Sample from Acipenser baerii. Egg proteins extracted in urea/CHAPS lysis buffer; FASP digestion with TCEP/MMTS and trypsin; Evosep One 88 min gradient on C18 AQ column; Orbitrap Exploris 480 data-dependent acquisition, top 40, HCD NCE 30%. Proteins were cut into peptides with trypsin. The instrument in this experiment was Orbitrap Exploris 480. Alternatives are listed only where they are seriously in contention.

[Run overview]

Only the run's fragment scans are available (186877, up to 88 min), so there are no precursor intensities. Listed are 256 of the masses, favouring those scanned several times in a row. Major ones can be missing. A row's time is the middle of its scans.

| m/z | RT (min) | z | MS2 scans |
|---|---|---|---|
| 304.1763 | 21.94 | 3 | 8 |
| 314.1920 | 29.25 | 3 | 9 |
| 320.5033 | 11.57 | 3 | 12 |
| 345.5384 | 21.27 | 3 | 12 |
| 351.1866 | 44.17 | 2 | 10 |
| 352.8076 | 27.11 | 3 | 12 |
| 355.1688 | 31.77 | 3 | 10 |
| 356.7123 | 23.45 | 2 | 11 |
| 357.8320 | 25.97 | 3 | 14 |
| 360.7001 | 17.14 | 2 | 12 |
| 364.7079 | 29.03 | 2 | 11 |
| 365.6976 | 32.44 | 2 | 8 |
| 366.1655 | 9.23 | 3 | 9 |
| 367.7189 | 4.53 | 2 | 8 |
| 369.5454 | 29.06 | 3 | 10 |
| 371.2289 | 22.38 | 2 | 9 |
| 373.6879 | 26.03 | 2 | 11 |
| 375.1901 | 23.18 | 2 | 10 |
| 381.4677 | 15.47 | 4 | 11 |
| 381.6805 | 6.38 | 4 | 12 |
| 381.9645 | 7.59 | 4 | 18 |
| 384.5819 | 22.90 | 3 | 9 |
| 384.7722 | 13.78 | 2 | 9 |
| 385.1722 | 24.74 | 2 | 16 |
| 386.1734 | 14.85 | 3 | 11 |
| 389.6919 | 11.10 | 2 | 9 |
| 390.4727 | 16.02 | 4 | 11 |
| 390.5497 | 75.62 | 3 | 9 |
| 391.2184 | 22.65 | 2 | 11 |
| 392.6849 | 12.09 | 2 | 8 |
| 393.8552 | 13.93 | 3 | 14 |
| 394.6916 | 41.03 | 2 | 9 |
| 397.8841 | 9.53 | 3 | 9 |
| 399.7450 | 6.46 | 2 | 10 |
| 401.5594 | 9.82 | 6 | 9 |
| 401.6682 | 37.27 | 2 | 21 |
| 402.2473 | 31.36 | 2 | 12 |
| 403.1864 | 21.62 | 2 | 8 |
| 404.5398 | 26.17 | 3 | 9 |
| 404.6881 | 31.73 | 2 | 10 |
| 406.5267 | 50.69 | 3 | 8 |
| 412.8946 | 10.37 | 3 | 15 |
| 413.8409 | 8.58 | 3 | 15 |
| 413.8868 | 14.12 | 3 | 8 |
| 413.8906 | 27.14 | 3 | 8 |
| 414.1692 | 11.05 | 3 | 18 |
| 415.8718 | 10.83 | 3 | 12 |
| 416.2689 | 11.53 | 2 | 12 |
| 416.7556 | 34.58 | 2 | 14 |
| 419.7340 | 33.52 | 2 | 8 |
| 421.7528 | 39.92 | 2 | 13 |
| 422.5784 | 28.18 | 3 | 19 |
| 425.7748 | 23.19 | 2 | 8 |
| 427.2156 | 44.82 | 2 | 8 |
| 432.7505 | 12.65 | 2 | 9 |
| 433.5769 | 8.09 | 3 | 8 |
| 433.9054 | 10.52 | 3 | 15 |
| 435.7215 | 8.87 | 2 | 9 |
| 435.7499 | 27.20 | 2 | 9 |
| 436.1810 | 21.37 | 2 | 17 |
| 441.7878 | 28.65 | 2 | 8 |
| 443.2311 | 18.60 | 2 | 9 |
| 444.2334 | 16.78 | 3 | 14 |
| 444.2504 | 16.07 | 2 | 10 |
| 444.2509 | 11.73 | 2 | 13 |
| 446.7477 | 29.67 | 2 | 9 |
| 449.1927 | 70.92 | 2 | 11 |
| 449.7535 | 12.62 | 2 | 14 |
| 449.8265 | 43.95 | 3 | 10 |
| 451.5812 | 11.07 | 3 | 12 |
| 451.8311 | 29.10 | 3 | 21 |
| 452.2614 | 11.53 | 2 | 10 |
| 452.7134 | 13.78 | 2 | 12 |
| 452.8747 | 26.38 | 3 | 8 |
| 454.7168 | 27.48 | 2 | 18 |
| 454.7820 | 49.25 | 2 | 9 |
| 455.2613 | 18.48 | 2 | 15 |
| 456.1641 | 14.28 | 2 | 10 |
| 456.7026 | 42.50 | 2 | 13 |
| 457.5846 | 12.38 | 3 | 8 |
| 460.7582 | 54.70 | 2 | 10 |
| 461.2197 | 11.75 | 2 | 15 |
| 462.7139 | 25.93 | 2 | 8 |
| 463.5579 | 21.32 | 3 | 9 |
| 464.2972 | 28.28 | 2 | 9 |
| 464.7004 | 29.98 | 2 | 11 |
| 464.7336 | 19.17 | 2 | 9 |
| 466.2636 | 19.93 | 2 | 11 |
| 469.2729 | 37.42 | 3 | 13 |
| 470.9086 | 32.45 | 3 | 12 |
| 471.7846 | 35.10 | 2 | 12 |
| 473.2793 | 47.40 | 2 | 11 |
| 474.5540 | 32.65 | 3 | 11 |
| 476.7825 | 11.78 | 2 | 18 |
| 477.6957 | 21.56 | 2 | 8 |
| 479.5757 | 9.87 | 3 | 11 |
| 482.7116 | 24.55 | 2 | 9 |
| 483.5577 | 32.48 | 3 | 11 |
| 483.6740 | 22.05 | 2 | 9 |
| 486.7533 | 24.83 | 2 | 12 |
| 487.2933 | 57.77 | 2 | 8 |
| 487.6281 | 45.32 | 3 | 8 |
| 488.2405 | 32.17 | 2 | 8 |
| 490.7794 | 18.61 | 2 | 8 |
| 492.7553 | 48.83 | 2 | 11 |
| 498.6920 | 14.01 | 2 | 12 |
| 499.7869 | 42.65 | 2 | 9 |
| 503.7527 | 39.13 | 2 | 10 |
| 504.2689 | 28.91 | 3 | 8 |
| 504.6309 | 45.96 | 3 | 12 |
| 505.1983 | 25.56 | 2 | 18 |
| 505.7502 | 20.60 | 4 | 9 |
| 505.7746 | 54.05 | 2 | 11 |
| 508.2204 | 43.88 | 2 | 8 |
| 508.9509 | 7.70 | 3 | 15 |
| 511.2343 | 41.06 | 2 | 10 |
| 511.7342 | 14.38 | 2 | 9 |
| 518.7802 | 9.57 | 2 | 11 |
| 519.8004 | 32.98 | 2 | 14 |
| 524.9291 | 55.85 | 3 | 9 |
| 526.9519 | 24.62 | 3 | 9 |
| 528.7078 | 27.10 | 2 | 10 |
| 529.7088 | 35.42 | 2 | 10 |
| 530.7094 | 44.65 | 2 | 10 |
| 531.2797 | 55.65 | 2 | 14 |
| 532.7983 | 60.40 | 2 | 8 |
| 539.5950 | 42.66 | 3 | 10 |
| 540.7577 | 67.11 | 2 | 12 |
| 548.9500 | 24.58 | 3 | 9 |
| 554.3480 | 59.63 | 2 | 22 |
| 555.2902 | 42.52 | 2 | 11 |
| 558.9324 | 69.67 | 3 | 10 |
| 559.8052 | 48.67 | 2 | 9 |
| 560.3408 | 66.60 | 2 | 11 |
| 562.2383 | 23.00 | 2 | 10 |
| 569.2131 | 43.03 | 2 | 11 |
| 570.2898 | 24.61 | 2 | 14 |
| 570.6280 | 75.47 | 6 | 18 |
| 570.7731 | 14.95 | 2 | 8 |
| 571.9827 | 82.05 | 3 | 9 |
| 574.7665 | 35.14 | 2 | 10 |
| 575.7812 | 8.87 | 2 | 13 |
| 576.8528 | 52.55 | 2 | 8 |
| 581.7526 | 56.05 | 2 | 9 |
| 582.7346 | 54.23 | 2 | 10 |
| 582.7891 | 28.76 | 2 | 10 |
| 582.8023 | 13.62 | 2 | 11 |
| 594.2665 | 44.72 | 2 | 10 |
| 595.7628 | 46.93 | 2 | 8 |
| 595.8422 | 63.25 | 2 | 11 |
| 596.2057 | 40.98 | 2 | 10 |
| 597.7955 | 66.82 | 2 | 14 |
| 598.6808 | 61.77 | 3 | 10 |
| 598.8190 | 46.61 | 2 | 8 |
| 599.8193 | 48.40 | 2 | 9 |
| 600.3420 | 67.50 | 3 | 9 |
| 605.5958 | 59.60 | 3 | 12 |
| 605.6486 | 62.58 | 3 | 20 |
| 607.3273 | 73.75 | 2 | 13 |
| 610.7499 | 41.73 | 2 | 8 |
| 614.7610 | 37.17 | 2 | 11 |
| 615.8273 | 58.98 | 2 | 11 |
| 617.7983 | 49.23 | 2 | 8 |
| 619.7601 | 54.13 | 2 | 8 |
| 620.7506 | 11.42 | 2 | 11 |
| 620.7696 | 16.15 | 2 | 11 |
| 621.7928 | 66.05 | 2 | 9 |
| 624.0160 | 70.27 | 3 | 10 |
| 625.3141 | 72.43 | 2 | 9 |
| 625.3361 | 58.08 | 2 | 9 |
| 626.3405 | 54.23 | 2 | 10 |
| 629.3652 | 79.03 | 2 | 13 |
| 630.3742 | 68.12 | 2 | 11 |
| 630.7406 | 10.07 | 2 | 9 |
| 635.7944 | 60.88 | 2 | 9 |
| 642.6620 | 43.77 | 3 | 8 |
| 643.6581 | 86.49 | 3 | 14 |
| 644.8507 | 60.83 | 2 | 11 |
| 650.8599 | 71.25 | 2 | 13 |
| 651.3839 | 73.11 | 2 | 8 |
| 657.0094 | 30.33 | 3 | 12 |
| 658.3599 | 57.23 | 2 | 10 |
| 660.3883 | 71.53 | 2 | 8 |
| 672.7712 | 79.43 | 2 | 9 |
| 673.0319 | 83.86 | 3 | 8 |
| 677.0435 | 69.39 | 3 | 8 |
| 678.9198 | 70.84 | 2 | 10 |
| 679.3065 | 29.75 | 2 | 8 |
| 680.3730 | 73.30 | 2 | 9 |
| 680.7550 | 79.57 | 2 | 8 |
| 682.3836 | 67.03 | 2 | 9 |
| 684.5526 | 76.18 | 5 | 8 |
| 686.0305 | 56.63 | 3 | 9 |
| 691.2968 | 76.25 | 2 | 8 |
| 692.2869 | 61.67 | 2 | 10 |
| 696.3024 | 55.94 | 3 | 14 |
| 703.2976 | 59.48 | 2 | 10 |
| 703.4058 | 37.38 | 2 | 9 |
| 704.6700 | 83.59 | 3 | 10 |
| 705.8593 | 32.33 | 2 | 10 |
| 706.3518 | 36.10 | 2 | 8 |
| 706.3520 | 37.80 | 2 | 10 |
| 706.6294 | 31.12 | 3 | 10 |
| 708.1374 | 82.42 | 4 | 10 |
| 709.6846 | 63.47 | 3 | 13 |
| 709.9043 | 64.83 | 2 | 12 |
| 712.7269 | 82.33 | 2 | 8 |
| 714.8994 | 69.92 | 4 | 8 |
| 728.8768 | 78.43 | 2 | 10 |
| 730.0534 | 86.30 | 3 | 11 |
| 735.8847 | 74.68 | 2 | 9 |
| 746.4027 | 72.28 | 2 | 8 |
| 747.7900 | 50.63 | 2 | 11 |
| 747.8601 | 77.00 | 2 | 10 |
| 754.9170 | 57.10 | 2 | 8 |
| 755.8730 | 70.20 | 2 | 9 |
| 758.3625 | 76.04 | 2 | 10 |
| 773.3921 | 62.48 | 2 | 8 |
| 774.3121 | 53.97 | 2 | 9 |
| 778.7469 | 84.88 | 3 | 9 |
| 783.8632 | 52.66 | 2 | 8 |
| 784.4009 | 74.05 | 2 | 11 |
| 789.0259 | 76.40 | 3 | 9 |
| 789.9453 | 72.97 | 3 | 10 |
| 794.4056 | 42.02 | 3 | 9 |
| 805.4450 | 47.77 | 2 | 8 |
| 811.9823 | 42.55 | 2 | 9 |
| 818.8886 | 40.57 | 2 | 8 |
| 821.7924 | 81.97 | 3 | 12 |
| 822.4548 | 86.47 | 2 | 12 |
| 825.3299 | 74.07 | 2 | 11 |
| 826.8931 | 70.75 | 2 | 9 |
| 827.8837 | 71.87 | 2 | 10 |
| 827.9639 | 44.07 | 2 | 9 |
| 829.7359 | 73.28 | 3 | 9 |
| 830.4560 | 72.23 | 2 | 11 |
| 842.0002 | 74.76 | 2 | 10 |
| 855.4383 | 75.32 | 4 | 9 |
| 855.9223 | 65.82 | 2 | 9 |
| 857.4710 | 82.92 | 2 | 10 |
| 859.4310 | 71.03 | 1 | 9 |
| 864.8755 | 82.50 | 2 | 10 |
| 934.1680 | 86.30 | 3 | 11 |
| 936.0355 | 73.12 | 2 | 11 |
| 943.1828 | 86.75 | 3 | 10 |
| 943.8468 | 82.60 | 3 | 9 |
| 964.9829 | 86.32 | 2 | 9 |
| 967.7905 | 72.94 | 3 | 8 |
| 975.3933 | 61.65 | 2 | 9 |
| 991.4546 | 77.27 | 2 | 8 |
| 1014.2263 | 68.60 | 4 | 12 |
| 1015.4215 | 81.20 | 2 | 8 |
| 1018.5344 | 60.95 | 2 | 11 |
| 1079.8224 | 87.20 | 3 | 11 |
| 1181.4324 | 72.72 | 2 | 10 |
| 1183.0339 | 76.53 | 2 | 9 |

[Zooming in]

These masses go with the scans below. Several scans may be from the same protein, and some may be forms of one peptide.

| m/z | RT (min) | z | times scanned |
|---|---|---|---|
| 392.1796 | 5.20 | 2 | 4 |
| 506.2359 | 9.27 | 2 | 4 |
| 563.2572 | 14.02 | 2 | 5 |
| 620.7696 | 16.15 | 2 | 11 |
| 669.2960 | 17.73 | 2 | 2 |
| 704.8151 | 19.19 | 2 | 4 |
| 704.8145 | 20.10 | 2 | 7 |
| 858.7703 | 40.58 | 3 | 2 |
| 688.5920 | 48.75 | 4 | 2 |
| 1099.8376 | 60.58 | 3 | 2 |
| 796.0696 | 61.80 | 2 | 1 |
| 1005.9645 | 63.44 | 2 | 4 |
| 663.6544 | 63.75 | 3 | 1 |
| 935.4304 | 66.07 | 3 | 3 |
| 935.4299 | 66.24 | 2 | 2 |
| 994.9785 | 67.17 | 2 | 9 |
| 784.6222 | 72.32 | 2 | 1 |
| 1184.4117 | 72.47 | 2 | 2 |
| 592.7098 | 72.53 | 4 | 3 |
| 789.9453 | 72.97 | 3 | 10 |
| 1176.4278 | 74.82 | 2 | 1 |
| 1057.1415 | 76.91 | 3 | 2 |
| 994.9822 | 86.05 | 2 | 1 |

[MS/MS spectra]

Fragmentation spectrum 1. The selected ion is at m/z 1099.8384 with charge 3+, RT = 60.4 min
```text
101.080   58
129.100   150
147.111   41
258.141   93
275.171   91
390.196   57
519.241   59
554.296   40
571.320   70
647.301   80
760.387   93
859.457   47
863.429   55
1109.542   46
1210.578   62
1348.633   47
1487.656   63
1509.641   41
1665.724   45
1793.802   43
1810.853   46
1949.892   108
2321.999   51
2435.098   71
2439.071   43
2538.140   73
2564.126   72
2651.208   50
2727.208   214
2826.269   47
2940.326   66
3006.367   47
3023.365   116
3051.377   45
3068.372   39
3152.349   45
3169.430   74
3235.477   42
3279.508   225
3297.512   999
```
Peak annotations: no ion series assigned
Proposed peptides: unknown

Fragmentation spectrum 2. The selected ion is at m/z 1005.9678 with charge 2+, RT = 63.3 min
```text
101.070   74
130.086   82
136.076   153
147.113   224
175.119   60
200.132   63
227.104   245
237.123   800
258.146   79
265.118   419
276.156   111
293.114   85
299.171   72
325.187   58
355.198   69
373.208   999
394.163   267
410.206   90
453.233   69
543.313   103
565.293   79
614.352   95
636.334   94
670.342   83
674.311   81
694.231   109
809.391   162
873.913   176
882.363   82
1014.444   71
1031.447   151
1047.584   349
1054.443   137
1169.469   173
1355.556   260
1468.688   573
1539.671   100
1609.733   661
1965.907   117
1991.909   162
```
Peak annotations: [(147.113, "y1 +K"), (276.156, "y2 +E"), (373.208, "y3 +P"), (543.313, "y5 +GL"), (614.352, "y6 +A"), (809.391, "y14^2+"), (873.913, "y15^2+ +E"), (265.118, "b2 +TY"), (394.163, "b3 +E"), (694.231, "b5 +YD[Cation:Na]"), (130.086, "y1-NH3"), (258.146, "y2-H2O"), (355.198, "y3-H2O"), (237.123, "a2"), (227.104, "internal-PE"), (293.114, "internal-YE"), (299.171, "internal-GQL"), (101.070, "Imm-Q"), (136.076, "Imm-Y")]
Proposed peptides:
* TYEYDYEGQLLAGLPEK plus a sodium ion in place of a proton (+21.982 Da), site not determined	fairly confident
Source protein: Vitellogenin-like (AOXY_G13922, A0AAD8G1Q3, Acipenser oxyrinchus)

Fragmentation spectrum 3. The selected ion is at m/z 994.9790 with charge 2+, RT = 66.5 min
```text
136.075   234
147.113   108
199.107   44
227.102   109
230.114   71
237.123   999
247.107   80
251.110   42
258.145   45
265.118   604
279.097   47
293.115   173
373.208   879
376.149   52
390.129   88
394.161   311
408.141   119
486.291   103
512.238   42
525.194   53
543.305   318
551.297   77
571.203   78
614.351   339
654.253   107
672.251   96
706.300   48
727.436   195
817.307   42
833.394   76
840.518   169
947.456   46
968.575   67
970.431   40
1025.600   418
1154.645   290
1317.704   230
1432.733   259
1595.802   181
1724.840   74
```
Relative to scan 2, this peptide measures about 21.98 Da lighter. Shared peaks include scan 2's b2, b3, y1, y3 and y6. Moved by the same mass: scan 2's b5 to 672.251.
Peak annotations: [(147.113, "y1 +K"), (373.208, "y3 +PE"), (486.291, "y4 +L"), (614.351, "y6 +AG"), (727.436, "y7 +L"), (840.518, "y8 +L"), (968.575, "y9 +Q"), (1025.600, "y10 +G"), (1154.645, "y11 +E"), (1317.704, "y12 +Y"), (1432.733, "y13 +D"), (1595.802, "y14 +Y"), (1724.840, "y15 +E"), (265.118, "b2 +TY"), (394.161, "b3 +E"), (672.251, "b5 +YD"), (258.145, "y2-H2O"), (247.107, "b2-H2O"), (376.149, "b3-H2O"), (817.307, "b6-H2O"), (237.123, "a2"), (199.107, "internal-PE-CO"), (227.102, "internal-PE"), (279.097, "internal-YD"), (293.115, "internal-YE"), (390.129, "internal-EYD-H2O"), (408.141, "internal-EYD"), (571.203, "internal-YEYD"), (136.075, "Imm-Y")]
Proposed peptides:
* TYEYDYEGQLLAGLPEK	confident
Source protein: Vitellogenin-like (AOXY_G13922, A0AAD8G1Q3, Acipenser oxyrinchus)

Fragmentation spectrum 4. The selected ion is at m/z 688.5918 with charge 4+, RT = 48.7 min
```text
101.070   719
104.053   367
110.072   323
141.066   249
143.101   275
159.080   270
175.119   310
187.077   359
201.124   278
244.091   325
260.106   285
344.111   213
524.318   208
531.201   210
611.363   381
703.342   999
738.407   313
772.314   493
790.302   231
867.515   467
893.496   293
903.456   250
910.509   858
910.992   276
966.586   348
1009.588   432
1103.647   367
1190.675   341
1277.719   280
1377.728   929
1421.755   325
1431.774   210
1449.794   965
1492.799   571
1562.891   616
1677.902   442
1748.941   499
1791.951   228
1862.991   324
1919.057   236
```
Peak annotations: no ion series assigned
Proposed peptides: no confident match

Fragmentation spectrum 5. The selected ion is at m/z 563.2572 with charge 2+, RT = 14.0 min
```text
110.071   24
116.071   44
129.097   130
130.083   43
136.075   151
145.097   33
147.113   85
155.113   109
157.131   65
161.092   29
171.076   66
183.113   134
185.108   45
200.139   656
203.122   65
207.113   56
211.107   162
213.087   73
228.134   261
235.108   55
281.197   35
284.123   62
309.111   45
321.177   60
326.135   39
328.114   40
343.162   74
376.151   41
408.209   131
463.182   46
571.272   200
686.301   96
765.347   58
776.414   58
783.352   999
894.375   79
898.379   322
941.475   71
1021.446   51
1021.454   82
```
Peak annotations: [(147.113, "y1 +K"), (321.177, "y3 +SS"), (408.209, "y4 +S"), (571.272, "y5 +Y"), (686.301, "y6 +D"), (783.352, "y7 +P"), (898.379, "y8 +D"), (228.134, "b2 +NL"), (343.162, "b3 +D"), (765.347, "y7-H2O"), (211.107, "b2-NH3"), (326.135, "b3-NH3"), (200.139, "a2"), (213.087, "internal-DP"), (328.114, "internal-DPD"), (376.151, "internal-PDY"), (463.182, "internal-PDYS"), (136.075, "Imm-Y")]
Proposed peptides:
* NLDPDYSSSK	confident
Source protein: Vitellogenin-like (AOXY_G13922, A0AAD8G1Q3, Acipenser oxyrinchus)

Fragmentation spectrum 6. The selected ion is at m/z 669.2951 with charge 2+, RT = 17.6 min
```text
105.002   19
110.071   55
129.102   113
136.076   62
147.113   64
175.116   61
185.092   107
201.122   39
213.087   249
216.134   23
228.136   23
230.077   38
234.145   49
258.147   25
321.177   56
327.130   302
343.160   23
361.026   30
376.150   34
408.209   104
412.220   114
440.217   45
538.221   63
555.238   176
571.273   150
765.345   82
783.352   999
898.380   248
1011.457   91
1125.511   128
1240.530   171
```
Relative to scan 5, this peptide measures about 212.08 Da heavier. The peaks in common include that scan's y1, y3, y4, y5, y7 and y8. Moved by the same mass: that scan's b2 to 440.217 (b4 here), b3 to 555.238 (b5 here).
Peak annotations: [(147.113, "y1 +K"), (234.145, "y2 +S"), (321.177, "y3 +S"), (408.209, "y4 +S"), (571.273, "y5 +Y"), (783.352, "y7 +PD"), (898.380, "y8 +D"), (1011.457, "y9 +L"), (1125.511, "y10 +N"), (1240.530, "y11 +D"), (213.087, "b2 +PD"), (327.130, "b3 +N"), (440.217, "b4 +L"), (555.238, "b5 +D"), (129.102, "y1-H2O"), (216.134, "y2-H2O"), (765.345, "y7-H2O"), (538.221, "b5-NH3"), (185.092, "a2"), (412.220, "a4"), (228.136, "internal-NL"), (230.077, "internal-DN"), (343.160, "internal-DNL"), (376.150, "internal-PDY"), (136.076, "Imm-Y")]
Proposed peptides:
* PDNLDPDYSSSK	confident
Source protein: Vitellogenin-like (AOXY_G13922, A0AAD8G1Q3, Acipenser oxyrinchus)

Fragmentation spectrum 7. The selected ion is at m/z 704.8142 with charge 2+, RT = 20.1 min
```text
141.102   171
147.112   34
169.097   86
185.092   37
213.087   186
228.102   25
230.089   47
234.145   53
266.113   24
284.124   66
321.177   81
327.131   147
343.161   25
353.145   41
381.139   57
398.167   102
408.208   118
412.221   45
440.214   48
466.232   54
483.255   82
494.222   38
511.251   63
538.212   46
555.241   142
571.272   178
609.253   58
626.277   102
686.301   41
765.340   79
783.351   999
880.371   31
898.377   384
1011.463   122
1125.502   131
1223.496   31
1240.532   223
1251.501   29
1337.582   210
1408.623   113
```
Relative to scan 6, this peptide measures about 71.04 Da heavier. Recurring here: that scan's y3, y4, y5, y7, y8, y9, y10 and y11. Moved by the same mass: that scan's b2 to 284.124 (b3 here), b3 to 398.167 (b4 here), b4 to 511.251 (b5 here), b5 to 626.277 (b6 here).
Peak annotations: [(147.112, "y1 +K"), (234.145, "y2 +S"), (321.177, "y3 +S"), (408.208, "y4 +S"), (571.272, "y5 +Y"), (686.301, "y6 +D"), (783.351, "y7 +P"), (898.377, "y8 +D"), (1011.463, "y9 +L"), (1125.502, "y10 +N"), (1240.532, "y11 +D"), (1337.582, "y12 +P"), (169.097, "b2 +AP"), (284.124, "b3 +D"), (398.167, "b4 +N"), (511.251, "b5 +L"), (626.277, "b6 +D"), (765.340, "y7-H2O"), (880.371, "y8-H2O"), (1223.496, "y11-NH3"), (266.113, "b3-H2O"), (381.139, "b4-NH3"), (494.222, "b5-NH3"), (609.253, "b6-NH3"), (141.102, "a2"), (483.255, "a5"), (1408.623, "prec"), (185.092, "internal-PD-CO"), (213.087, "internal-PD"), (327.131, "internal-PDN"), (343.161, "internal-DNL"), (440.214, "internal-PDNL"), (555.241, "internal-PDNLD")]
Proposed peptides:
* APDNLDPDYSSSK	confident
Source protein: Vitellogenin-like (AOXY_G13922, A0AAD8G1Q3, Acipenser oxyrinchus)

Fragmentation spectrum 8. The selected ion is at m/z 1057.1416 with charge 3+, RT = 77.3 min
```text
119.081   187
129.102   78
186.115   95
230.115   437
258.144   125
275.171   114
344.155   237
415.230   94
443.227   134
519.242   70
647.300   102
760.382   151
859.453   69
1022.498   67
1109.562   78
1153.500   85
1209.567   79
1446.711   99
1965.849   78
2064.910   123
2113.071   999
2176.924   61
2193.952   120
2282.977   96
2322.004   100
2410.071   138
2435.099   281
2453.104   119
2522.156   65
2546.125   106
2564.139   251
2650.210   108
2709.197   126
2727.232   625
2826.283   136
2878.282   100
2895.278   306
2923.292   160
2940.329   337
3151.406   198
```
Peak annotations: [(275.171, "y2 +QK"), (519.242, "y4 +ED"), (647.300, "y5 +Q"), (760.382, "y6 +I"), (859.453, "y7 +V"), (1022.498, "y8 +Y"), (1109.562, "y9 +S"), (2064.910, "y18"), (2193.952, "y19 +E"), (2322.004, "y20 +Q"), (2435.099, "y21 +L"), (2564.139, "y22 +E"), (2727.232, "y23 +Y"), (2826.283, "y24 +V"), (2940.329, "y25 +N"), (230.115, "b2 +TQ"), (344.155, "b3 +N"), (443.227, "b4 +V"), (2410.071, "b21"), (2895.278, "b25"), (129.102, "y1-H2O"), (258.144, "y2-NH3"), (2176.924, "y19-NH3"), (2546.125, "y22-H2O"), (2709.197, "y23-H2O"), (2923.292, "y25-NH3"), (2878.282, "b25-NH3"), (415.230, "a4")]
Proposed peptides:
* TQNVYELQEDGVQGVC[Methylthio]QTSYVIQEDQK and a sodium ion in place of a proton (+21.982 Da), position not fixed by the fragments	fairly confident
Source protein: a variant or close relative of Vitellogenin-like (AOXY_G13922, A0AAD8G1Q3, Acipenser oxyrinchus)

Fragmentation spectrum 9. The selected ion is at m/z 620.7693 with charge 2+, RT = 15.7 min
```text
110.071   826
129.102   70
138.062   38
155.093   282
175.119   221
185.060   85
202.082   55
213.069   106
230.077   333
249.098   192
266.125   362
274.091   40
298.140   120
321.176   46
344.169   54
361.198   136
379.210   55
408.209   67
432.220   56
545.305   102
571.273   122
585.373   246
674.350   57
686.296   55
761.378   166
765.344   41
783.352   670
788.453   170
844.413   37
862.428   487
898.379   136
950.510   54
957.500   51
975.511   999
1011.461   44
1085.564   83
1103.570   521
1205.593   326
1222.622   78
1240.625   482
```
Against scan 6, the neutral mass is about 97.05 Da lighter. Shared peaks include that scan's y3, y4, y5, y7, y8 and y9. Moved by the same mass: scan 6's b3 to 230.077 (b2 here).
Peak annotations: [(321.176, "y3 +SSK"), (408.209, "y4 +S"), (571.273, "y5 +Y"), (686.296, "y6 +D"), (783.352, "y7 +P"), (898.379, "y8 +D"), (1011.461, "y9 +L"), (230.077, "b2 +DN"), (129.102, "y1-H2O"), (765.344, "y7-H2O"), (202.082, "a2")]
Proposed peptides:
* DNLDPDYSSSK	confident
Source protein: Vitellogenin-like (AOXY_G13922, A0AAD8G1Q3, Acipenser oxyrinchus)

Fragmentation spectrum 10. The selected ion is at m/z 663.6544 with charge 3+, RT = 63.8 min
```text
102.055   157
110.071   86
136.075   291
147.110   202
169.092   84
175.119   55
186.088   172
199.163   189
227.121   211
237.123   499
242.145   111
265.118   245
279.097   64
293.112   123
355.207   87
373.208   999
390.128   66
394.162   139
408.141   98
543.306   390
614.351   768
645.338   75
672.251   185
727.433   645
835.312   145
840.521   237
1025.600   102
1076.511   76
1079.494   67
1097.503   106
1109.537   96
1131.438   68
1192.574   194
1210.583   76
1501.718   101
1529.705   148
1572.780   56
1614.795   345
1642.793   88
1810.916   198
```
The same neutral mass as scan 3, at another charge, but 3 min earlier. The peaks in common include scan 3's b3, b5, y1, y3, y6, y7, y8 and y10.
Peak annotations: [(147.110, "y1 +K"), (373.208, "y3 +PE"), (543.306, "y5 +GL"), (614.351, "y6 +A"), (727.433, "y7 +L"), (840.521, "y8 +L"), (1025.600, "y10 +GQ"), (265.118, "b2 +TY"), (394.162, "b3 +E"), (672.251, "b5 +YD"), (835.312, "b6 +Y"), (1131.438, "b9-H2O"), (237.123, "a2"), (186.088, "internal-GQ"), (279.097, "internal-YD"), (293.112, "internal-YE"), (390.128, "internal-EYD-H2O"), (408.141, "internal-EYD"), (102.055, "Imm-E"), (136.075, "Imm-Y")]
Proposed peptides:
* TYEYDYEGQLLAGLPEK	confident
Source protein: Vitellogenin-like (AOXY_G13922, A0AAD8G1Q3, Acipenser oxyrinchus)

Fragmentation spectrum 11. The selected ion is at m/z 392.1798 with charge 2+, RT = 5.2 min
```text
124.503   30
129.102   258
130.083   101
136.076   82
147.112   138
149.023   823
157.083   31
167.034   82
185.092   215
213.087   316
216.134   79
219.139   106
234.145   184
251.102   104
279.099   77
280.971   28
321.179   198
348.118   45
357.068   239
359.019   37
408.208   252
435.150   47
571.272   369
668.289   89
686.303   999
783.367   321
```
Against scan 5, the neutral mass is about 342.15 Da lighter. The peaks in common include that scan's y1, y3, y4, y5 and y6.
Peak annotations: [(147.112, "y1 +K"), (234.145, "y2 +S"), (321.179, "y3 +S"), (408.208, "y4 +S"), (571.272, "y5 +Y"), (686.303, "y6 +D"), (213.087, "b2 +PD"), (129.102, "y1-H2O"), (216.134, "y2-H2O"), (668.289, "y6-H2O"), (185.092, "a2"), (251.102, "internal-YS"), (279.099, "internal-DY"), (136.076, "Imm-Y")]
Proposed peptides:
* PDYSSSK	confident
Source protein: Vitellogenin-like (AOXY_G13922, A0AAD8G1Q3, Acipenser oxyrinchus)

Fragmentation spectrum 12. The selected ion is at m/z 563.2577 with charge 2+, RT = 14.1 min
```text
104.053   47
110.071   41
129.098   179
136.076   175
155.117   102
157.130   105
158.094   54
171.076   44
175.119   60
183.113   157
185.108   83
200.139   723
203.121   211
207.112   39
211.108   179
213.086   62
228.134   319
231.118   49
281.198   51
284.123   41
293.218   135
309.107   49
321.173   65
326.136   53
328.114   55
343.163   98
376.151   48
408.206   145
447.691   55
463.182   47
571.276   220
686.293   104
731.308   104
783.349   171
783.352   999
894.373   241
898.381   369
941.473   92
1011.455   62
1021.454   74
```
The same precursor as scan 5 and at about the same time. Shared peaks include scan 5's b2, b3, y3, y4, y5, y6, y7 and y8.
Peak annotations: [(321.173, "y3 +SSK"), (408.206, "y4 +S"), (571.276, "y5 +Y"), (686.293, "y6 +D"), (783.352, "y7 +P"), (898.381, "y8 +D"), (1011.455, "y9 +L"), (228.134, "b2 +NL"), (343.163, "b3 +D"), (211.108, "b2-NH3"), (326.136, "b3-NH3"), (200.139, "a2"), (213.086, "internal-DP"), (328.114, "internal-DPD"), (376.151, "internal-PDY"), (463.182, "internal-PDYS"), (136.076, "Imm-Y")]
Proposed peptides:
* NLDPDYSSSK	confident
Source protein: Vitellogenin-like (AOXY_G13922, A0AAD8G1Q3, Acipenser oxyrinchus)

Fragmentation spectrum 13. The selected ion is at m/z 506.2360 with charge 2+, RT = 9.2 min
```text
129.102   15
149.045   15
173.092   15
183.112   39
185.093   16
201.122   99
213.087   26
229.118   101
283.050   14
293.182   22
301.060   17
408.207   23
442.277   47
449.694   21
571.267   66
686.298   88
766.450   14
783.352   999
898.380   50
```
Relative to scan 5, the neutral mass is about 114.04 Da lighter. Shared peaks include that scan's y4, y5, y6, y7 and y8. Shifted by that mass: scan 5's b3 to 229.118 (b2 here).
Peak annotations: [(408.207, "y4"), (571.267, "y5 +Y"), (686.298, "y6 +D"), (783.352, "y7 +P"), (898.380, "y8 +D"), (449.694, "y8^2+"), (229.118, "b2 +LD"), (129.102, "y1-H2O"), (201.122, "a2"), (185.093, "internal-DP-CO"), (213.087, "internal-DP")]
Proposed peptides:
* LDPDYSSSK	confident
Source protein: Vitellogenin-like (AOXY_G13922, A0AAD8G1Q3, Acipenser oxyrinchus)

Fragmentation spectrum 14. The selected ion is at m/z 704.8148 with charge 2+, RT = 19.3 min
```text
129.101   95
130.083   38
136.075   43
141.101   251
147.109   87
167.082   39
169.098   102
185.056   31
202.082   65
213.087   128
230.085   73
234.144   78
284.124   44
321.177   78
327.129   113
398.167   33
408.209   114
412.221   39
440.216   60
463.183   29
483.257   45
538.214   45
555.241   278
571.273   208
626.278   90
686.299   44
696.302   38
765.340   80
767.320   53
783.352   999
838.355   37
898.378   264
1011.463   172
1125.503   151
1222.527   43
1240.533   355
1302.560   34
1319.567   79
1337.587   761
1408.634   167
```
The same precursor as scan 7. Shared peaks include that scan's y5, y6, y7, y8, y9, y10, y11 and y12.
Peak annotations: [(234.144, "y2 +SK"), (321.177, "y3 +S"), (408.209, "y4 +S"), (571.273, "y5 +Y"), (686.299, "y6 +D"), (783.352, "y7 +P"), (898.378, "y8 +D"), (1011.463, "y9 +L"), (1125.503, "y10 +N"), (1240.533, "y11 +D"), (1337.587, "y12 +P"), (169.098, "b2 +AP"), (284.124, "b3 +D"), (398.167, "b4 +N"), (626.278, "b6 +LD"), (838.355, "b8 +PD"), (129.101, "y1-H2O"), (765.340, "y7-H2O"), (1222.527, "y11-H2O"), (1319.567, "y12-H2O"), (141.101, "a2"), (696.302, "prec-NH3^2+"), (213.087, "internal-PD"), (327.129, "internal-PDN"), (440.216, "internal-PDNL"), (463.183, "internal-PDYS"), (555.241, "internal-PDNLD"), (136.075, "Imm-Y")]
Proposed peptides:
* APDNLDPDYSSSK	confident
Source protein: Vitellogenin-like (AOXY_G13922, A0AAD8G1Q3, Acipenser oxyrinchus)

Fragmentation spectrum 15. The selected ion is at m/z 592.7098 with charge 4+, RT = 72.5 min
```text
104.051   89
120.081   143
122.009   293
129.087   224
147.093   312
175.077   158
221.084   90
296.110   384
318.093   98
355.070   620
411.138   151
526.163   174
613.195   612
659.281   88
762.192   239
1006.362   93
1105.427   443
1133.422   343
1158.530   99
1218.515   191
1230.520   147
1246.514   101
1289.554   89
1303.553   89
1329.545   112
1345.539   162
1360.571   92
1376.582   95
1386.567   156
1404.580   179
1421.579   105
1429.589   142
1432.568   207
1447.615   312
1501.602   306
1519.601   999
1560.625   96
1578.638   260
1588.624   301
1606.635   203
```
Peak annotations: [(296.110, "y2 +C[Methylthio]K"), (411.138, "y3 +D"), (526.163, "y4 +D"), (613.195, "y5 +S"), (762.192, "y6 +C[Methylthio]"), (1133.422, "b10"), (1246.514, "b11 +I"), (1404.580, "b13 +TG"), (1519.601, "b14 +D"), (1606.635, "b15 +S"), (1329.545, "b12-H2O"), (1386.567, "b13-H2O"), (1501.602, "b14-H2O"), (1588.624, "b15-H2O"), (1105.427, "a10"), (1218.515, "a11"), (1376.582, "a13"), (1578.638, "a15"), (318.093, "internal-SDD"), (120.081, "Imm-F")]
Proposed peptides:
* SSDSFAQSWVITGDSC[Methylthio]SDDC[Methylthio]K + a calcium ion in place of two protons (+37.947 Da) (site open)	tentative
Source protein: a variant or close relative of Vitellogenin-like (AOXY_G13922, A0AAD8G1Q3, Acipenser oxyrinchus), if the peptide is right

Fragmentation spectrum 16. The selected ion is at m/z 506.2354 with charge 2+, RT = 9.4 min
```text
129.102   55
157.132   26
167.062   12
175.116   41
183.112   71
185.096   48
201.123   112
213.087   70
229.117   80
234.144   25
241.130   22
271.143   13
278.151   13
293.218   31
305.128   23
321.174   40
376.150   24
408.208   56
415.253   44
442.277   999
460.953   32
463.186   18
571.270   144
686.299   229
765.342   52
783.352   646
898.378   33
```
The same precursor as scan 13 and at about the same time. Recurring here: scan 13's b2, y4, y5, y6, y7 and y8.
Peak annotations: [(234.144, "y2 +SK"), (321.174, "y3 +S"), (408.208, "y4 +S"), (571.270, "y5 +Y"), (686.299, "y6 +D"), (783.352, "y7 +P"), (898.378, "y8 +D"), (229.117, "b2 +LD"), (129.102, "y1-H2O"), (765.342, "y7-H2O"), (201.123, "a2"), (213.087, "internal-DP"), (376.150, "internal-PDY")]
Proposed peptides:
* LDPDYSSSK	confident
Source protein: Vitellogenin-like (AOXY_G13922, A0AAD8G1Q3, Acipenser oxyrinchus)

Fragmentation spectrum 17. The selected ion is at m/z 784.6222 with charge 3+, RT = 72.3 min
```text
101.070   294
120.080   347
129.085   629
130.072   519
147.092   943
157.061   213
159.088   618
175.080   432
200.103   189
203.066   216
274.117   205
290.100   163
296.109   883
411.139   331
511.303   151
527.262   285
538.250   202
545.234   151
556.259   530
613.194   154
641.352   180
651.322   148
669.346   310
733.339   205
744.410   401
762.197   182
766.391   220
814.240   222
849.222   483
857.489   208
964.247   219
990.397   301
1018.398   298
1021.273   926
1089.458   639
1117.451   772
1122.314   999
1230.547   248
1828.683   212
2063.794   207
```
Peak annotations: no ion series assigned
Proposed peptides: unknown

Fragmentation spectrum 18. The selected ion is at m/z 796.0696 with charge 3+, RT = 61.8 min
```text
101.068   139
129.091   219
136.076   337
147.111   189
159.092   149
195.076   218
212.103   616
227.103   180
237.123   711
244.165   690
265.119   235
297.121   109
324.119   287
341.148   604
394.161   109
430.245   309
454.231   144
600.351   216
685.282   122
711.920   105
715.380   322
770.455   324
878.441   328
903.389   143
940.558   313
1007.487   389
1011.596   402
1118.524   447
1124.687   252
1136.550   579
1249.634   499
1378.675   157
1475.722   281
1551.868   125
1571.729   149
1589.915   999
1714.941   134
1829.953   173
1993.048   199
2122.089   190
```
Relative to scan 3, the neutral mass is about 397.24 Da heavier. Shared peaks include that scan's b2 and b3. Moved by the same mass: that scan's y3 to 770.455 (y7 here), y6 to 1011.596 (y10 here), y7 to 1124.687 (y11 here), y11 to 1551.868 (y15 here), y12 to 1714.941 (y16 here).
Peak annotations: [(770.455, "y7"), (940.558, "y9 +GL"), (1011.596, "y10 +A"), (1124.687, "y11 +L"), (711.920, "y14^2+ +GQL"), (1551.868, "y15 +E"), (1714.941, "y16 +Y"), (1829.953, "y17 +D"), (1993.048, "y18 +Y"), (2122.089, "y19 +E"), (265.119, "b2 +TY"), (394.161, "b3 +E"), (237.123, "a2"), (136.076, "Imm-Y")]
Proposed peptides:
* TYEYDYEGQLLAGLPEKGLAR	confident
Source protein: Vitellogenin-like (AOXY_G13922, A0AAD8G1Q3, Acipenser oxyrinchus)

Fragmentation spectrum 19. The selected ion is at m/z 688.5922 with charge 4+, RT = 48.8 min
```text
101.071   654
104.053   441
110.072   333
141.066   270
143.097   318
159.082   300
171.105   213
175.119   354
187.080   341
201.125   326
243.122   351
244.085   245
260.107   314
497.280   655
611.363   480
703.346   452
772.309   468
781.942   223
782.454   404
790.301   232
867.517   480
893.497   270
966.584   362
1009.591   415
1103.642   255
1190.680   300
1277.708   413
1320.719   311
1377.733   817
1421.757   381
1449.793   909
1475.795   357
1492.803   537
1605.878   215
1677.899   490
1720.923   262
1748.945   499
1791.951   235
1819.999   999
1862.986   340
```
Peak annotations: no ion series assigned
Proposed peptides: no peptide assigned

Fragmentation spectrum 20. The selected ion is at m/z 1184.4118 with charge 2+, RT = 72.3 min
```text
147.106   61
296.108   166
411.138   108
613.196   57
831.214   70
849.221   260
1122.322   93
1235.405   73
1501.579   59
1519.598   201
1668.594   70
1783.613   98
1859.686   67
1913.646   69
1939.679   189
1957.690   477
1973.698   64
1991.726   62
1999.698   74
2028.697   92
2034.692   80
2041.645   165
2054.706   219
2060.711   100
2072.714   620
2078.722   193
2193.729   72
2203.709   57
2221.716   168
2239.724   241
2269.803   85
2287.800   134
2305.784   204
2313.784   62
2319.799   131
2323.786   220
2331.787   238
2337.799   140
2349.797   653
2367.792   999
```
Peak annotations: no ion series assigned
Proposed peptides: no confident match

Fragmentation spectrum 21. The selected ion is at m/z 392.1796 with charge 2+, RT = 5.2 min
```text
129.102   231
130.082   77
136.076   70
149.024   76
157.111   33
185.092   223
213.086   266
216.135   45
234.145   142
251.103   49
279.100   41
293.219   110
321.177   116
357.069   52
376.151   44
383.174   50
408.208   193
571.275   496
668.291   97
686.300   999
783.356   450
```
The same precursor as scan 11 and at about the same time. Recurring here: scan 11's b2, y2, y3, y4, y5 and y6.
Peak annotations: [(234.145, "y2 +SK"), (321.177, "y3 +S"), (408.208, "y4 +S"), (571.275, "y5 +Y"), (686.300, "y6 +D"), (213.086, "b2 +PD"), (376.151, "b3 +Y"), (129.102, "y1-H2O"), (216.135, "y2-H2O"), (668.291, "y6-H2O"), (185.092, "a2"), (383.174, "prec-H2O^2+"), (783.356, "prec"), (251.103, "internal-YS"), (279.100, "internal-DY"), (136.076, "Imm-Y")]
Proposed peptides:
* PDYSSSK	confident
Source protein: Vitellogenin-like (AOXY_G13922, A0AAD8G1Q3, Acipenser oxyrinchus)

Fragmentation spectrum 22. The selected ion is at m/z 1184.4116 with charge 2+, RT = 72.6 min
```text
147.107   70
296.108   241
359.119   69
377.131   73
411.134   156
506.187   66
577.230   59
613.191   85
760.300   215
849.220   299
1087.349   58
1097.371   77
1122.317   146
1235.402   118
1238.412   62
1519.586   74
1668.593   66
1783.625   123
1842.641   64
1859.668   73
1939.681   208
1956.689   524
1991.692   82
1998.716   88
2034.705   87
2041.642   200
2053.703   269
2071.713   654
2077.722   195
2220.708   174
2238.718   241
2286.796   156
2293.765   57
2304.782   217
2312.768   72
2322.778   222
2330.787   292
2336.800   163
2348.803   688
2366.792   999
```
Peak annotations: no ion series assigned
Proposed peptides: none found

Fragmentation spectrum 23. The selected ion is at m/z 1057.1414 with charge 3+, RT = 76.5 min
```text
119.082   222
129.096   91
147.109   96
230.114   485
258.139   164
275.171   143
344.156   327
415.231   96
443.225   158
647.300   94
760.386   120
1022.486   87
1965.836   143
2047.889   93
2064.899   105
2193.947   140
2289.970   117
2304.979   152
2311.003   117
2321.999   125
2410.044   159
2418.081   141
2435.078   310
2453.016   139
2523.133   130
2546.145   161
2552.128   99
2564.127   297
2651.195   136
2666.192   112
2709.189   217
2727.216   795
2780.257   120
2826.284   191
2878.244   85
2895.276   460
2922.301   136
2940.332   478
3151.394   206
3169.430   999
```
The same precursor as scan 8. Recurring here: that scan's y18, y19, y20, y21, y22, y23, y24 and y25.
Peak annotations: [(275.171, "y2 +QK"), (647.300, "y5 +QED"), (760.386, "y6 +I"), (2064.899, "y18"), (2193.947, "y19 +E"), (2321.999, "y20 +Q"), (2435.078, "y21 +L"), (2564.127, "y22 +E"), (2727.216, "y23 +Y"), (2826.284, "y24 +V"), (2940.332, "y25 +N"), (230.114, "b2 +TQ"), (344.156, "b3 +N"), (443.225, "b4 +V"), (2311.003, "b20"), (2410.044, "b21 +V"), (2523.133, "b22 +I"), (2651.195, "b23 +Q"), (2780.257, "b24 +E"), (2895.276, "b25 +D"), (2047.889, "y18-NH3"), (2304.979, "y20-NH3"), (2418.081, "y21-NH3"), (2546.145, "y22-H2O"), (2709.189, "y23-H2O"), (2922.301, "y25-H2O"), (2878.244, "b25-NH3"), (415.231, "a4"), (3169.430, "prec")]
Proposed peptides:
* TQNVYELQEDGVQGVC[Methylthio]QTSYVIQEDQK plus a sodium ion in place of a proton (+21.982 Da), site not determined	fairly confident
Source protein: a variant or close relative of Vitellogenin-like (AOXY_G13922, A0AAD8G1Q3, Acipenser oxyrinchus)

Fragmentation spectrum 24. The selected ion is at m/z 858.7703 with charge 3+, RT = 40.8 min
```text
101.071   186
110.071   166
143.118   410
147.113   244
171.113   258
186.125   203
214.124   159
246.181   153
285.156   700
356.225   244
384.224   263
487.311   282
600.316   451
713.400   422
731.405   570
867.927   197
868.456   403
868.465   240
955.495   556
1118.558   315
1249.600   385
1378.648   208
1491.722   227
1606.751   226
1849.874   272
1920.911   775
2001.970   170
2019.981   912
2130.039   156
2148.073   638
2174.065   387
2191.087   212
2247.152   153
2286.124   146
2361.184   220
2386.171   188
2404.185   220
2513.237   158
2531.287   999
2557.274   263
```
Peak annotations: [(147.113, "y1 +K"), (246.181, "y2 +V"), (731.405, "y7"), (868.465, "y8 +H"), (955.495, "y9 +S"), (1118.558, "y10 +Y"), (1249.600, "y11 +M"), (1378.648, "y12 +E"), (1491.722, "y13 +I"), (1606.751, "y14 +D"), (867.927, "y15^2+ +K"), (1849.874, "y16 +D"), (1920.911, "y17 +A"), (2019.981, "y18 +V"), (2191.087, "y19 +K[Carbamyl]"), (2404.185, "y21 +NV"), (171.113, "b2 +AV"), (285.156, "b3 +N"), (384.224, "b4 +V"), (713.400, "y7-H2O"), (2001.970, "y18-H2O"), (2174.065, "y19-NH3"), (2386.171, "y21-H2O"), (143.118, "a2"), (101.071, "Imm-Q"), (110.071, "Imm-H")]
Proposed peptides:
* AVNVK[Carbamyl]VADKDIEMYSHGQATQVK	fairly confident
Source protein: a variant or close relative of Vitellogenin-like (AOXY_G13922, A0AAD8G1Q3, Acipenser oxyrinchus)

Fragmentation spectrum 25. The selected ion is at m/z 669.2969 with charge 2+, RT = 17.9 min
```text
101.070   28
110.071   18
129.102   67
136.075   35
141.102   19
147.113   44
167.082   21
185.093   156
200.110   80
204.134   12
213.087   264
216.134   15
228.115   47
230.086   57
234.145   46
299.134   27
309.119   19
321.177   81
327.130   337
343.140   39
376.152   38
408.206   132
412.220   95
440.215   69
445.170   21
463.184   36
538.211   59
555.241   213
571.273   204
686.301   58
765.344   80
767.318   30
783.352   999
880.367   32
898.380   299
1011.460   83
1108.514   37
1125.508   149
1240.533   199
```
Same precursor as scan 6 and at about the same time. The peaks in common include that scan's y3, y4, y5, y7, y8, y9, y10 and y11.
Peak annotations: [(147.113, "y1 +K"), (234.145, "y2 +S"), (321.177, "y3 +S"), (408.206, "y4 +S"), (571.273, "y5 +Y"), (686.301, "y6 +D"), (783.352, "y7 +P"), (898.380, "y8 +D"), (1011.460, "y9 +L"), (1125.508, "y10 +N"), (1240.533, "y11 +D"), (213.087, "b2 +PD"), (327.130, "b3 +N"), (440.215, "b4 +L"), (555.241, "b5 +D"), (767.318, "b7 +PD"), (129.102, "y1-H2O"), (216.134, "y2-H2O"), (765.344, "y7-H2O"), (880.367, "y8-H2O"), (309.119, "b3-H2O"), (538.211, "b5-NH3"), (185.093, "a2"), (299.134, "a3"), (412.220, "a4"), (376.152, "internal-PDY"), (463.184, "internal-PDYS"), (136.075, "Imm-Y")]
Proposed peptides:
* PDNLDPDYSSSK	confident
Source protein: Vitellogenin-like (AOXY_G13922, A0AAD8G1Q3, Acipenser oxyrinchus)

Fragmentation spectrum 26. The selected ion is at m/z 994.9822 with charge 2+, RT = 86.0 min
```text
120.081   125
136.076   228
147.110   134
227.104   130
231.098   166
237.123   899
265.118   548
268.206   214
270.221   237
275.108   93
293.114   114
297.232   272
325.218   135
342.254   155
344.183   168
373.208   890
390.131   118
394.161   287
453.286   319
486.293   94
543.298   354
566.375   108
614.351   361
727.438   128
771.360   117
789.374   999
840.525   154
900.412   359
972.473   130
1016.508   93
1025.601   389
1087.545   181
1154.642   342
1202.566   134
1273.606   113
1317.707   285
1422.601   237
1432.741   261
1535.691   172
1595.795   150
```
The same precursor as scan 3, but 20 min later. The peaks in common include that scan's y6, y7, y8, y10, y11, y12, y13 and y14.
Peak annotations: [(147.110, "y1 +K"), (373.208, "y3 +PE"), (486.293, "y4 +L"), (614.351, "y6 +AG"), (727.438, "y7 +L"), (840.525, "y8 +L"), (1025.601, "y10 +GQ"), (1154.642, "y11 +E"), (1317.707, "y12 +Y"), (1432.741, "y13 +D"), (1595.795, "y14 +Y"), (265.118, "b2 +TY"), (394.161, "b3 +E"), (237.123, "a2"), (227.104, "internal-PE"), (293.114, "internal-YE"), (136.076, "Imm-Y")]
Proposed peptides:
* TYEYDYEGQLLAGLPEK	confident
Source protein: Vitellogenin-like (AOXY_G13922, A0AAD8G1Q3, Acipenser oxyrinchus)

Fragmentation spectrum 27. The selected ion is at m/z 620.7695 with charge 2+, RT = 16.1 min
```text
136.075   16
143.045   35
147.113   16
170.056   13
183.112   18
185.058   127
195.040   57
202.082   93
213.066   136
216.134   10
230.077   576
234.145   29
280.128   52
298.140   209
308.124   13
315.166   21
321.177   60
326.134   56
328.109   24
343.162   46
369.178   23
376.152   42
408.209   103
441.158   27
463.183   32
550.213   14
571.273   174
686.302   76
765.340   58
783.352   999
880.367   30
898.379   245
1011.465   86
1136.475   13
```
Same precursor as scan 9 and at about the same time. Shared peaks include that scan's b2, y3, y4, y5, y6, y7, y8 and y9.
Peak annotations: [(147.113, "y1 +K"), (234.145, "y2 +S"), (321.177, "y3 +S"), (408.209, "y4 +S"), (571.273, "y5 +Y"), (686.302, "y6 +D"), (783.352, "y7 +P"), (898.379, "y8 +D"), (1011.465, "y9 +L"), (230.077, "b2 +DN"), (343.162, "b3 +L"), (216.134, "y2-H2O"), (765.340, "y7-H2O"), (880.367, "y8-H2O"), (326.134, "b3-NH3"), (441.158, "b4-NH3"), (202.082, "a2"), (315.166, "a3"), (376.152, "internal-PDY"), (463.183, "internal-PDYS"), (550.213, "internal-PDYSS"), (136.075, "Imm-Y")]
Proposed peptides:
* DNLDPDYSSSK	confident
Source protein: Vitellogenin-like (AOXY_G13922, A0AAD8G1Q3, Acipenser oxyrinchus)

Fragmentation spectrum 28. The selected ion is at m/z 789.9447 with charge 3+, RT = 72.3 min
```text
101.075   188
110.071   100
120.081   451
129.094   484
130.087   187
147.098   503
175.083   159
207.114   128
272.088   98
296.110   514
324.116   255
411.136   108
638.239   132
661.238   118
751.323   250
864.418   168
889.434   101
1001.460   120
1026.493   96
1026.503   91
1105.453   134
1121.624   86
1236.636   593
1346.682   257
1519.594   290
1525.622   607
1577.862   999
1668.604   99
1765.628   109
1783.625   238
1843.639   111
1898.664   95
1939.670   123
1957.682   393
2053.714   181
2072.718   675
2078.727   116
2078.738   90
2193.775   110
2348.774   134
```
Peak annotations: no ion series assigned
Proposed peptides: no confident match

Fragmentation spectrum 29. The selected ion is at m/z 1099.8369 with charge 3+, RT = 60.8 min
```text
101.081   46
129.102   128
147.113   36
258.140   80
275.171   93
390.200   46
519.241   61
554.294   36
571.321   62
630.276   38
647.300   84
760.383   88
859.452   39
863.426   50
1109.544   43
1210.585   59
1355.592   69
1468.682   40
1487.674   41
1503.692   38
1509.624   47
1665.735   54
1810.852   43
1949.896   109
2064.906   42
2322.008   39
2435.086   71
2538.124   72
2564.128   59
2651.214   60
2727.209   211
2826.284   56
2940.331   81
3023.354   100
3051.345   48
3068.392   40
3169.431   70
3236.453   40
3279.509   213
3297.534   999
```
Peak annotations: no ion series assigned
Proposed peptides: no reliable match

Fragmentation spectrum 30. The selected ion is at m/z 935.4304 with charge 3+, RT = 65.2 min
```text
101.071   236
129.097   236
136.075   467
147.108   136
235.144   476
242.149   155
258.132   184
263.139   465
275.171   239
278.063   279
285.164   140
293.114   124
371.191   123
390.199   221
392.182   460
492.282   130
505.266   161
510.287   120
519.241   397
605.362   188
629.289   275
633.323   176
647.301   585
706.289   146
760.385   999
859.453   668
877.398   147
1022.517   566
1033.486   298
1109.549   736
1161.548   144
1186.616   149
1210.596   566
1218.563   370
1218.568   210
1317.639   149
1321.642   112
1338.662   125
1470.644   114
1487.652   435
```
Against scan 23, the neutral mass is about 365.13 Da lighter. Recurring here: that scan's y2, y5 and y6.
Peak annotations: [(275.171, "y2 +QK"), (390.199, "y3 +D"), (519.241, "y4 +E"), (647.301, "y5 +Q"), (760.385, "y6 +I"), (859.453, "y7 +V"), (1022.517, "y8 +Y"), (1109.549, "y9 +S"), (1210.596, "y10 +T"), (1338.662, "y11 +Q"), (1487.652, "y12 +C[Methylthio]"), (263.139, "b2 +VY"), (392.182, "b3 +E"), (505.266, "b4 +L"), (633.323, "b5 +Q"), (877.398, "b7 +ED"), (1033.486, "b9 +GV"), (1161.548, "b10 +Q"), (1218.563, "b11 +G"), (1317.639, "b12 +V"), (629.289, "y5-H2O"), (235.144, "a2"), (242.149, "internal-LQ"), (278.063, "internal-C[Methylthio]Q"), (293.114, "internal-YE"), (371.191, "internal-ELQ"), (101.071, "Imm-Q"), (136.075, "Imm-Y")]
Proposed peptides:
* VYELQEDGVQGVC[Methylthio]QTSYVIQEDQK	confident
Source protein: a variant or close relative of Vitellogenin-like (AOXY_G13922, A0AAD8G1Q3, Acipenser oxyrinchus)

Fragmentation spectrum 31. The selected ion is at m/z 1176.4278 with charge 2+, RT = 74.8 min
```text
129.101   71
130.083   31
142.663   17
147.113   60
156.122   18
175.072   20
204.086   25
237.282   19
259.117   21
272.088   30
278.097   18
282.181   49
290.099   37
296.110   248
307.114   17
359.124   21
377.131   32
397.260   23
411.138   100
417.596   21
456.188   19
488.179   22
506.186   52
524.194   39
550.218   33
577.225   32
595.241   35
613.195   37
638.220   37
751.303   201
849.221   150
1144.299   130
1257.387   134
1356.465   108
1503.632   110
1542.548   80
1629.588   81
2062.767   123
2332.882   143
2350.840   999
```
Peak annotations: [(147.113, "y1 +K"), (296.110, "y2 +C[Methylthio]"), (411.138, "y3 +D"), (613.195, "y5 +SD"), (849.221, "y7 +SC[Methylthio]"), (1144.299, "y10 +TGD[Cation:Na]"), (1257.387, "y11 +I"), (1356.465, "y12 +V"), (1542.548, "y13 +W"), (1629.588, "y14 +S"), (2062.767, "y18"), (175.072, "b2 +SS"), (290.099, "b3 +D"), (377.131, "b4 +S"), (524.194, "b5 +F"), (595.241, "b6 +A"), (1503.632, "b14"), (129.101, "y1-H2O"), (278.097, "y2-H2O"), (272.088, "b3-H2O"), (359.124, "b4-H2O"), (506.186, "b5-H2O"), (577.225, "b6-H2O")]
Proposed peptides:
* SSDSFAQSWVITGDSC[Methylthio]SDDC[Methylthio]K and a sodium ion in place of a proton (+21.982 Da), position not fixed by the fragments	fairly confident
Source protein: a variant or close relative of Vitellogenin-like (AOXY_G13922, A0AAD8G1Q3, Acipenser oxyrinchus)

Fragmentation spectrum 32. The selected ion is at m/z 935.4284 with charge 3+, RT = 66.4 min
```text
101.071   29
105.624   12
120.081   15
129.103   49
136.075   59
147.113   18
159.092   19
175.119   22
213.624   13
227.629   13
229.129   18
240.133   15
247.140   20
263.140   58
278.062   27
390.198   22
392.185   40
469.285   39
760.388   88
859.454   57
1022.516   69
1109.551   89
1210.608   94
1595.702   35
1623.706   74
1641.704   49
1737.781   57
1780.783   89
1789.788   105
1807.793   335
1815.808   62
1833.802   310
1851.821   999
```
Same precursor as scan 30. The peaks in common include scan 30's b2, b3, y3, y6, y7, y8, y9 and y10.
Peak annotations: [(147.113, "y1 +K"), (390.198, "y3 +DQ"), (760.388, "y6 +IQE"), (859.454, "y7 +V"), (1022.516, "y8 +Y"), (1109.551, "y9 +S"), (1210.608, "y10 +T"), (263.140, "b2 +VY"), (392.185, "b3 +E"), (129.103, "y1-H2O"), (101.071, "Imm-Q"), (136.075, "Imm-Y")]
Proposed peptides:
* VYELQEDGVQGVC[Methylthio]QTSYVIQEDQK	fairly confident
Source protein: a variant or close relative of Vitellogenin-like (AOXY_G13922, A0AAD8G1Q3, Acipenser oxyrinchus)

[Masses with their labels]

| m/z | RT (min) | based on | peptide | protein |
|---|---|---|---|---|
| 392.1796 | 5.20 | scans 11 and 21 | PDYSSSK | Vitellogenin-like (A0AAD8G1Q3) |
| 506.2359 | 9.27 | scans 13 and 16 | LDPDYSSSK | Vitellogenin-like (A0AAD8G1Q3) |
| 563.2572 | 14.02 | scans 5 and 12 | NLDPDYSSSK | Vitellogenin-like (A0AAD8G1Q3) |
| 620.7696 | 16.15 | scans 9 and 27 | DNLDPDYSSSK | Vitellogenin-like (A0AAD8G1Q3) |
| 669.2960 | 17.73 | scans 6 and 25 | PDNLDPDYSSSK | Vitellogenin-like (A0AAD8G1Q3) |
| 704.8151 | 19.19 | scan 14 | APDNLDPDYSSSK | Vitellogenin-like (A0AAD8G1Q3) |
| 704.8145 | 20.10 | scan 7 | APDNLDPDYSSSK | Vitellogenin-like (A0AAD8G1Q3) |
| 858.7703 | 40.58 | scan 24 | AVNVK[Carbamyl]VADKDIEMYSHGQATQVK | a variant or close relative of Vitellogenin-like (A0AAD8G1Q3) |
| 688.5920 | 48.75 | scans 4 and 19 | unknown | - |
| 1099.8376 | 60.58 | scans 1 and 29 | unknown | - |
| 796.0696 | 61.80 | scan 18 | TYEYDYEGQLLAGLPEKGLAR | Vitellogenin-like (A0AAD8G1Q3) |
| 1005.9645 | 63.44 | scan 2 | TYEYDYEGQLLAGLPEK, carrying a sodium ion in place of a proton (+21.982 Da) at an undetermined site | Vitellogenin-like (A0AAD8G1Q3) |
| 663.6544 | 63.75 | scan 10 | TYEYDYEGQLLAGLPEK | Vitellogenin-like (A0AAD8G1Q3) |
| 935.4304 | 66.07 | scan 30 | VYELQEDGVQGVC[Methylthio]QTSYVIQEDQK | a variant or close relative of Vitellogenin-like (A0AAD8G1Q3) |
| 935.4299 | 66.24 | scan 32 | VYELQEDGVQGVC[Methylthio]QTSYVIQEDQK | a variant or close relative of Vitellogenin-like (A0AAD8G1Q3) |
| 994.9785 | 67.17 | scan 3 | TYEYDYEGQLLAGLPEK | Vitellogenin-like (A0AAD8G1Q3) |
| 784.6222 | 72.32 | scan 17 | unknown | - |
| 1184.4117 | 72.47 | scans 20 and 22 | unknown | - |
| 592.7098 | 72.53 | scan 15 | SSDSFAQSWVITGDSC[Methylthio]SDDC[Methylthio]K with a calcium ion in place of two protons (+37.947 Da) (unlocalised) (only a guess) | a variant or close relative of Vitellogenin-like (A0AAD8G1Q3), if the peptide is right |
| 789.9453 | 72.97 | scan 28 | unknown | - |
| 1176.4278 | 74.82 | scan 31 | SSDSFAQSWVITGDSC[Methylthio]SDDC[Methylthio]K with a sodium ion in place of a proton (+21.982 Da); the site is not settled | a variant or close relative of Vitellogenin-like (A0AAD8G1Q3) |
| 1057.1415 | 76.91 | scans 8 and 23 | TQNVYELQEDGVQGVC[Methylthio]QTSYVIQEDQK with a sodium ion in place of a proton (+21.982 Da) (unlocalised) | a variant or close relative of Vitellogenin-like (A0AAD8G1Q3) |
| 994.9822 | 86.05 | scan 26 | TYEYDYEGQLLAGLPEK | Vitellogenin-like (A0AAD8G1Q3) |

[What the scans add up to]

- Scans 2, 3, 5, 6, 7, 8, 9, 10, 11, 12, 13, 14, 16, 18, 21, 23, 24, 25, 26, 27, 30, 31 and 32: 12 peptides of Vitellogenin-like (AOXY_G13922, A0AAD8G1Q3, Acipenser oxyrinchus) or of its close relatives. Scan 15 may belong here too.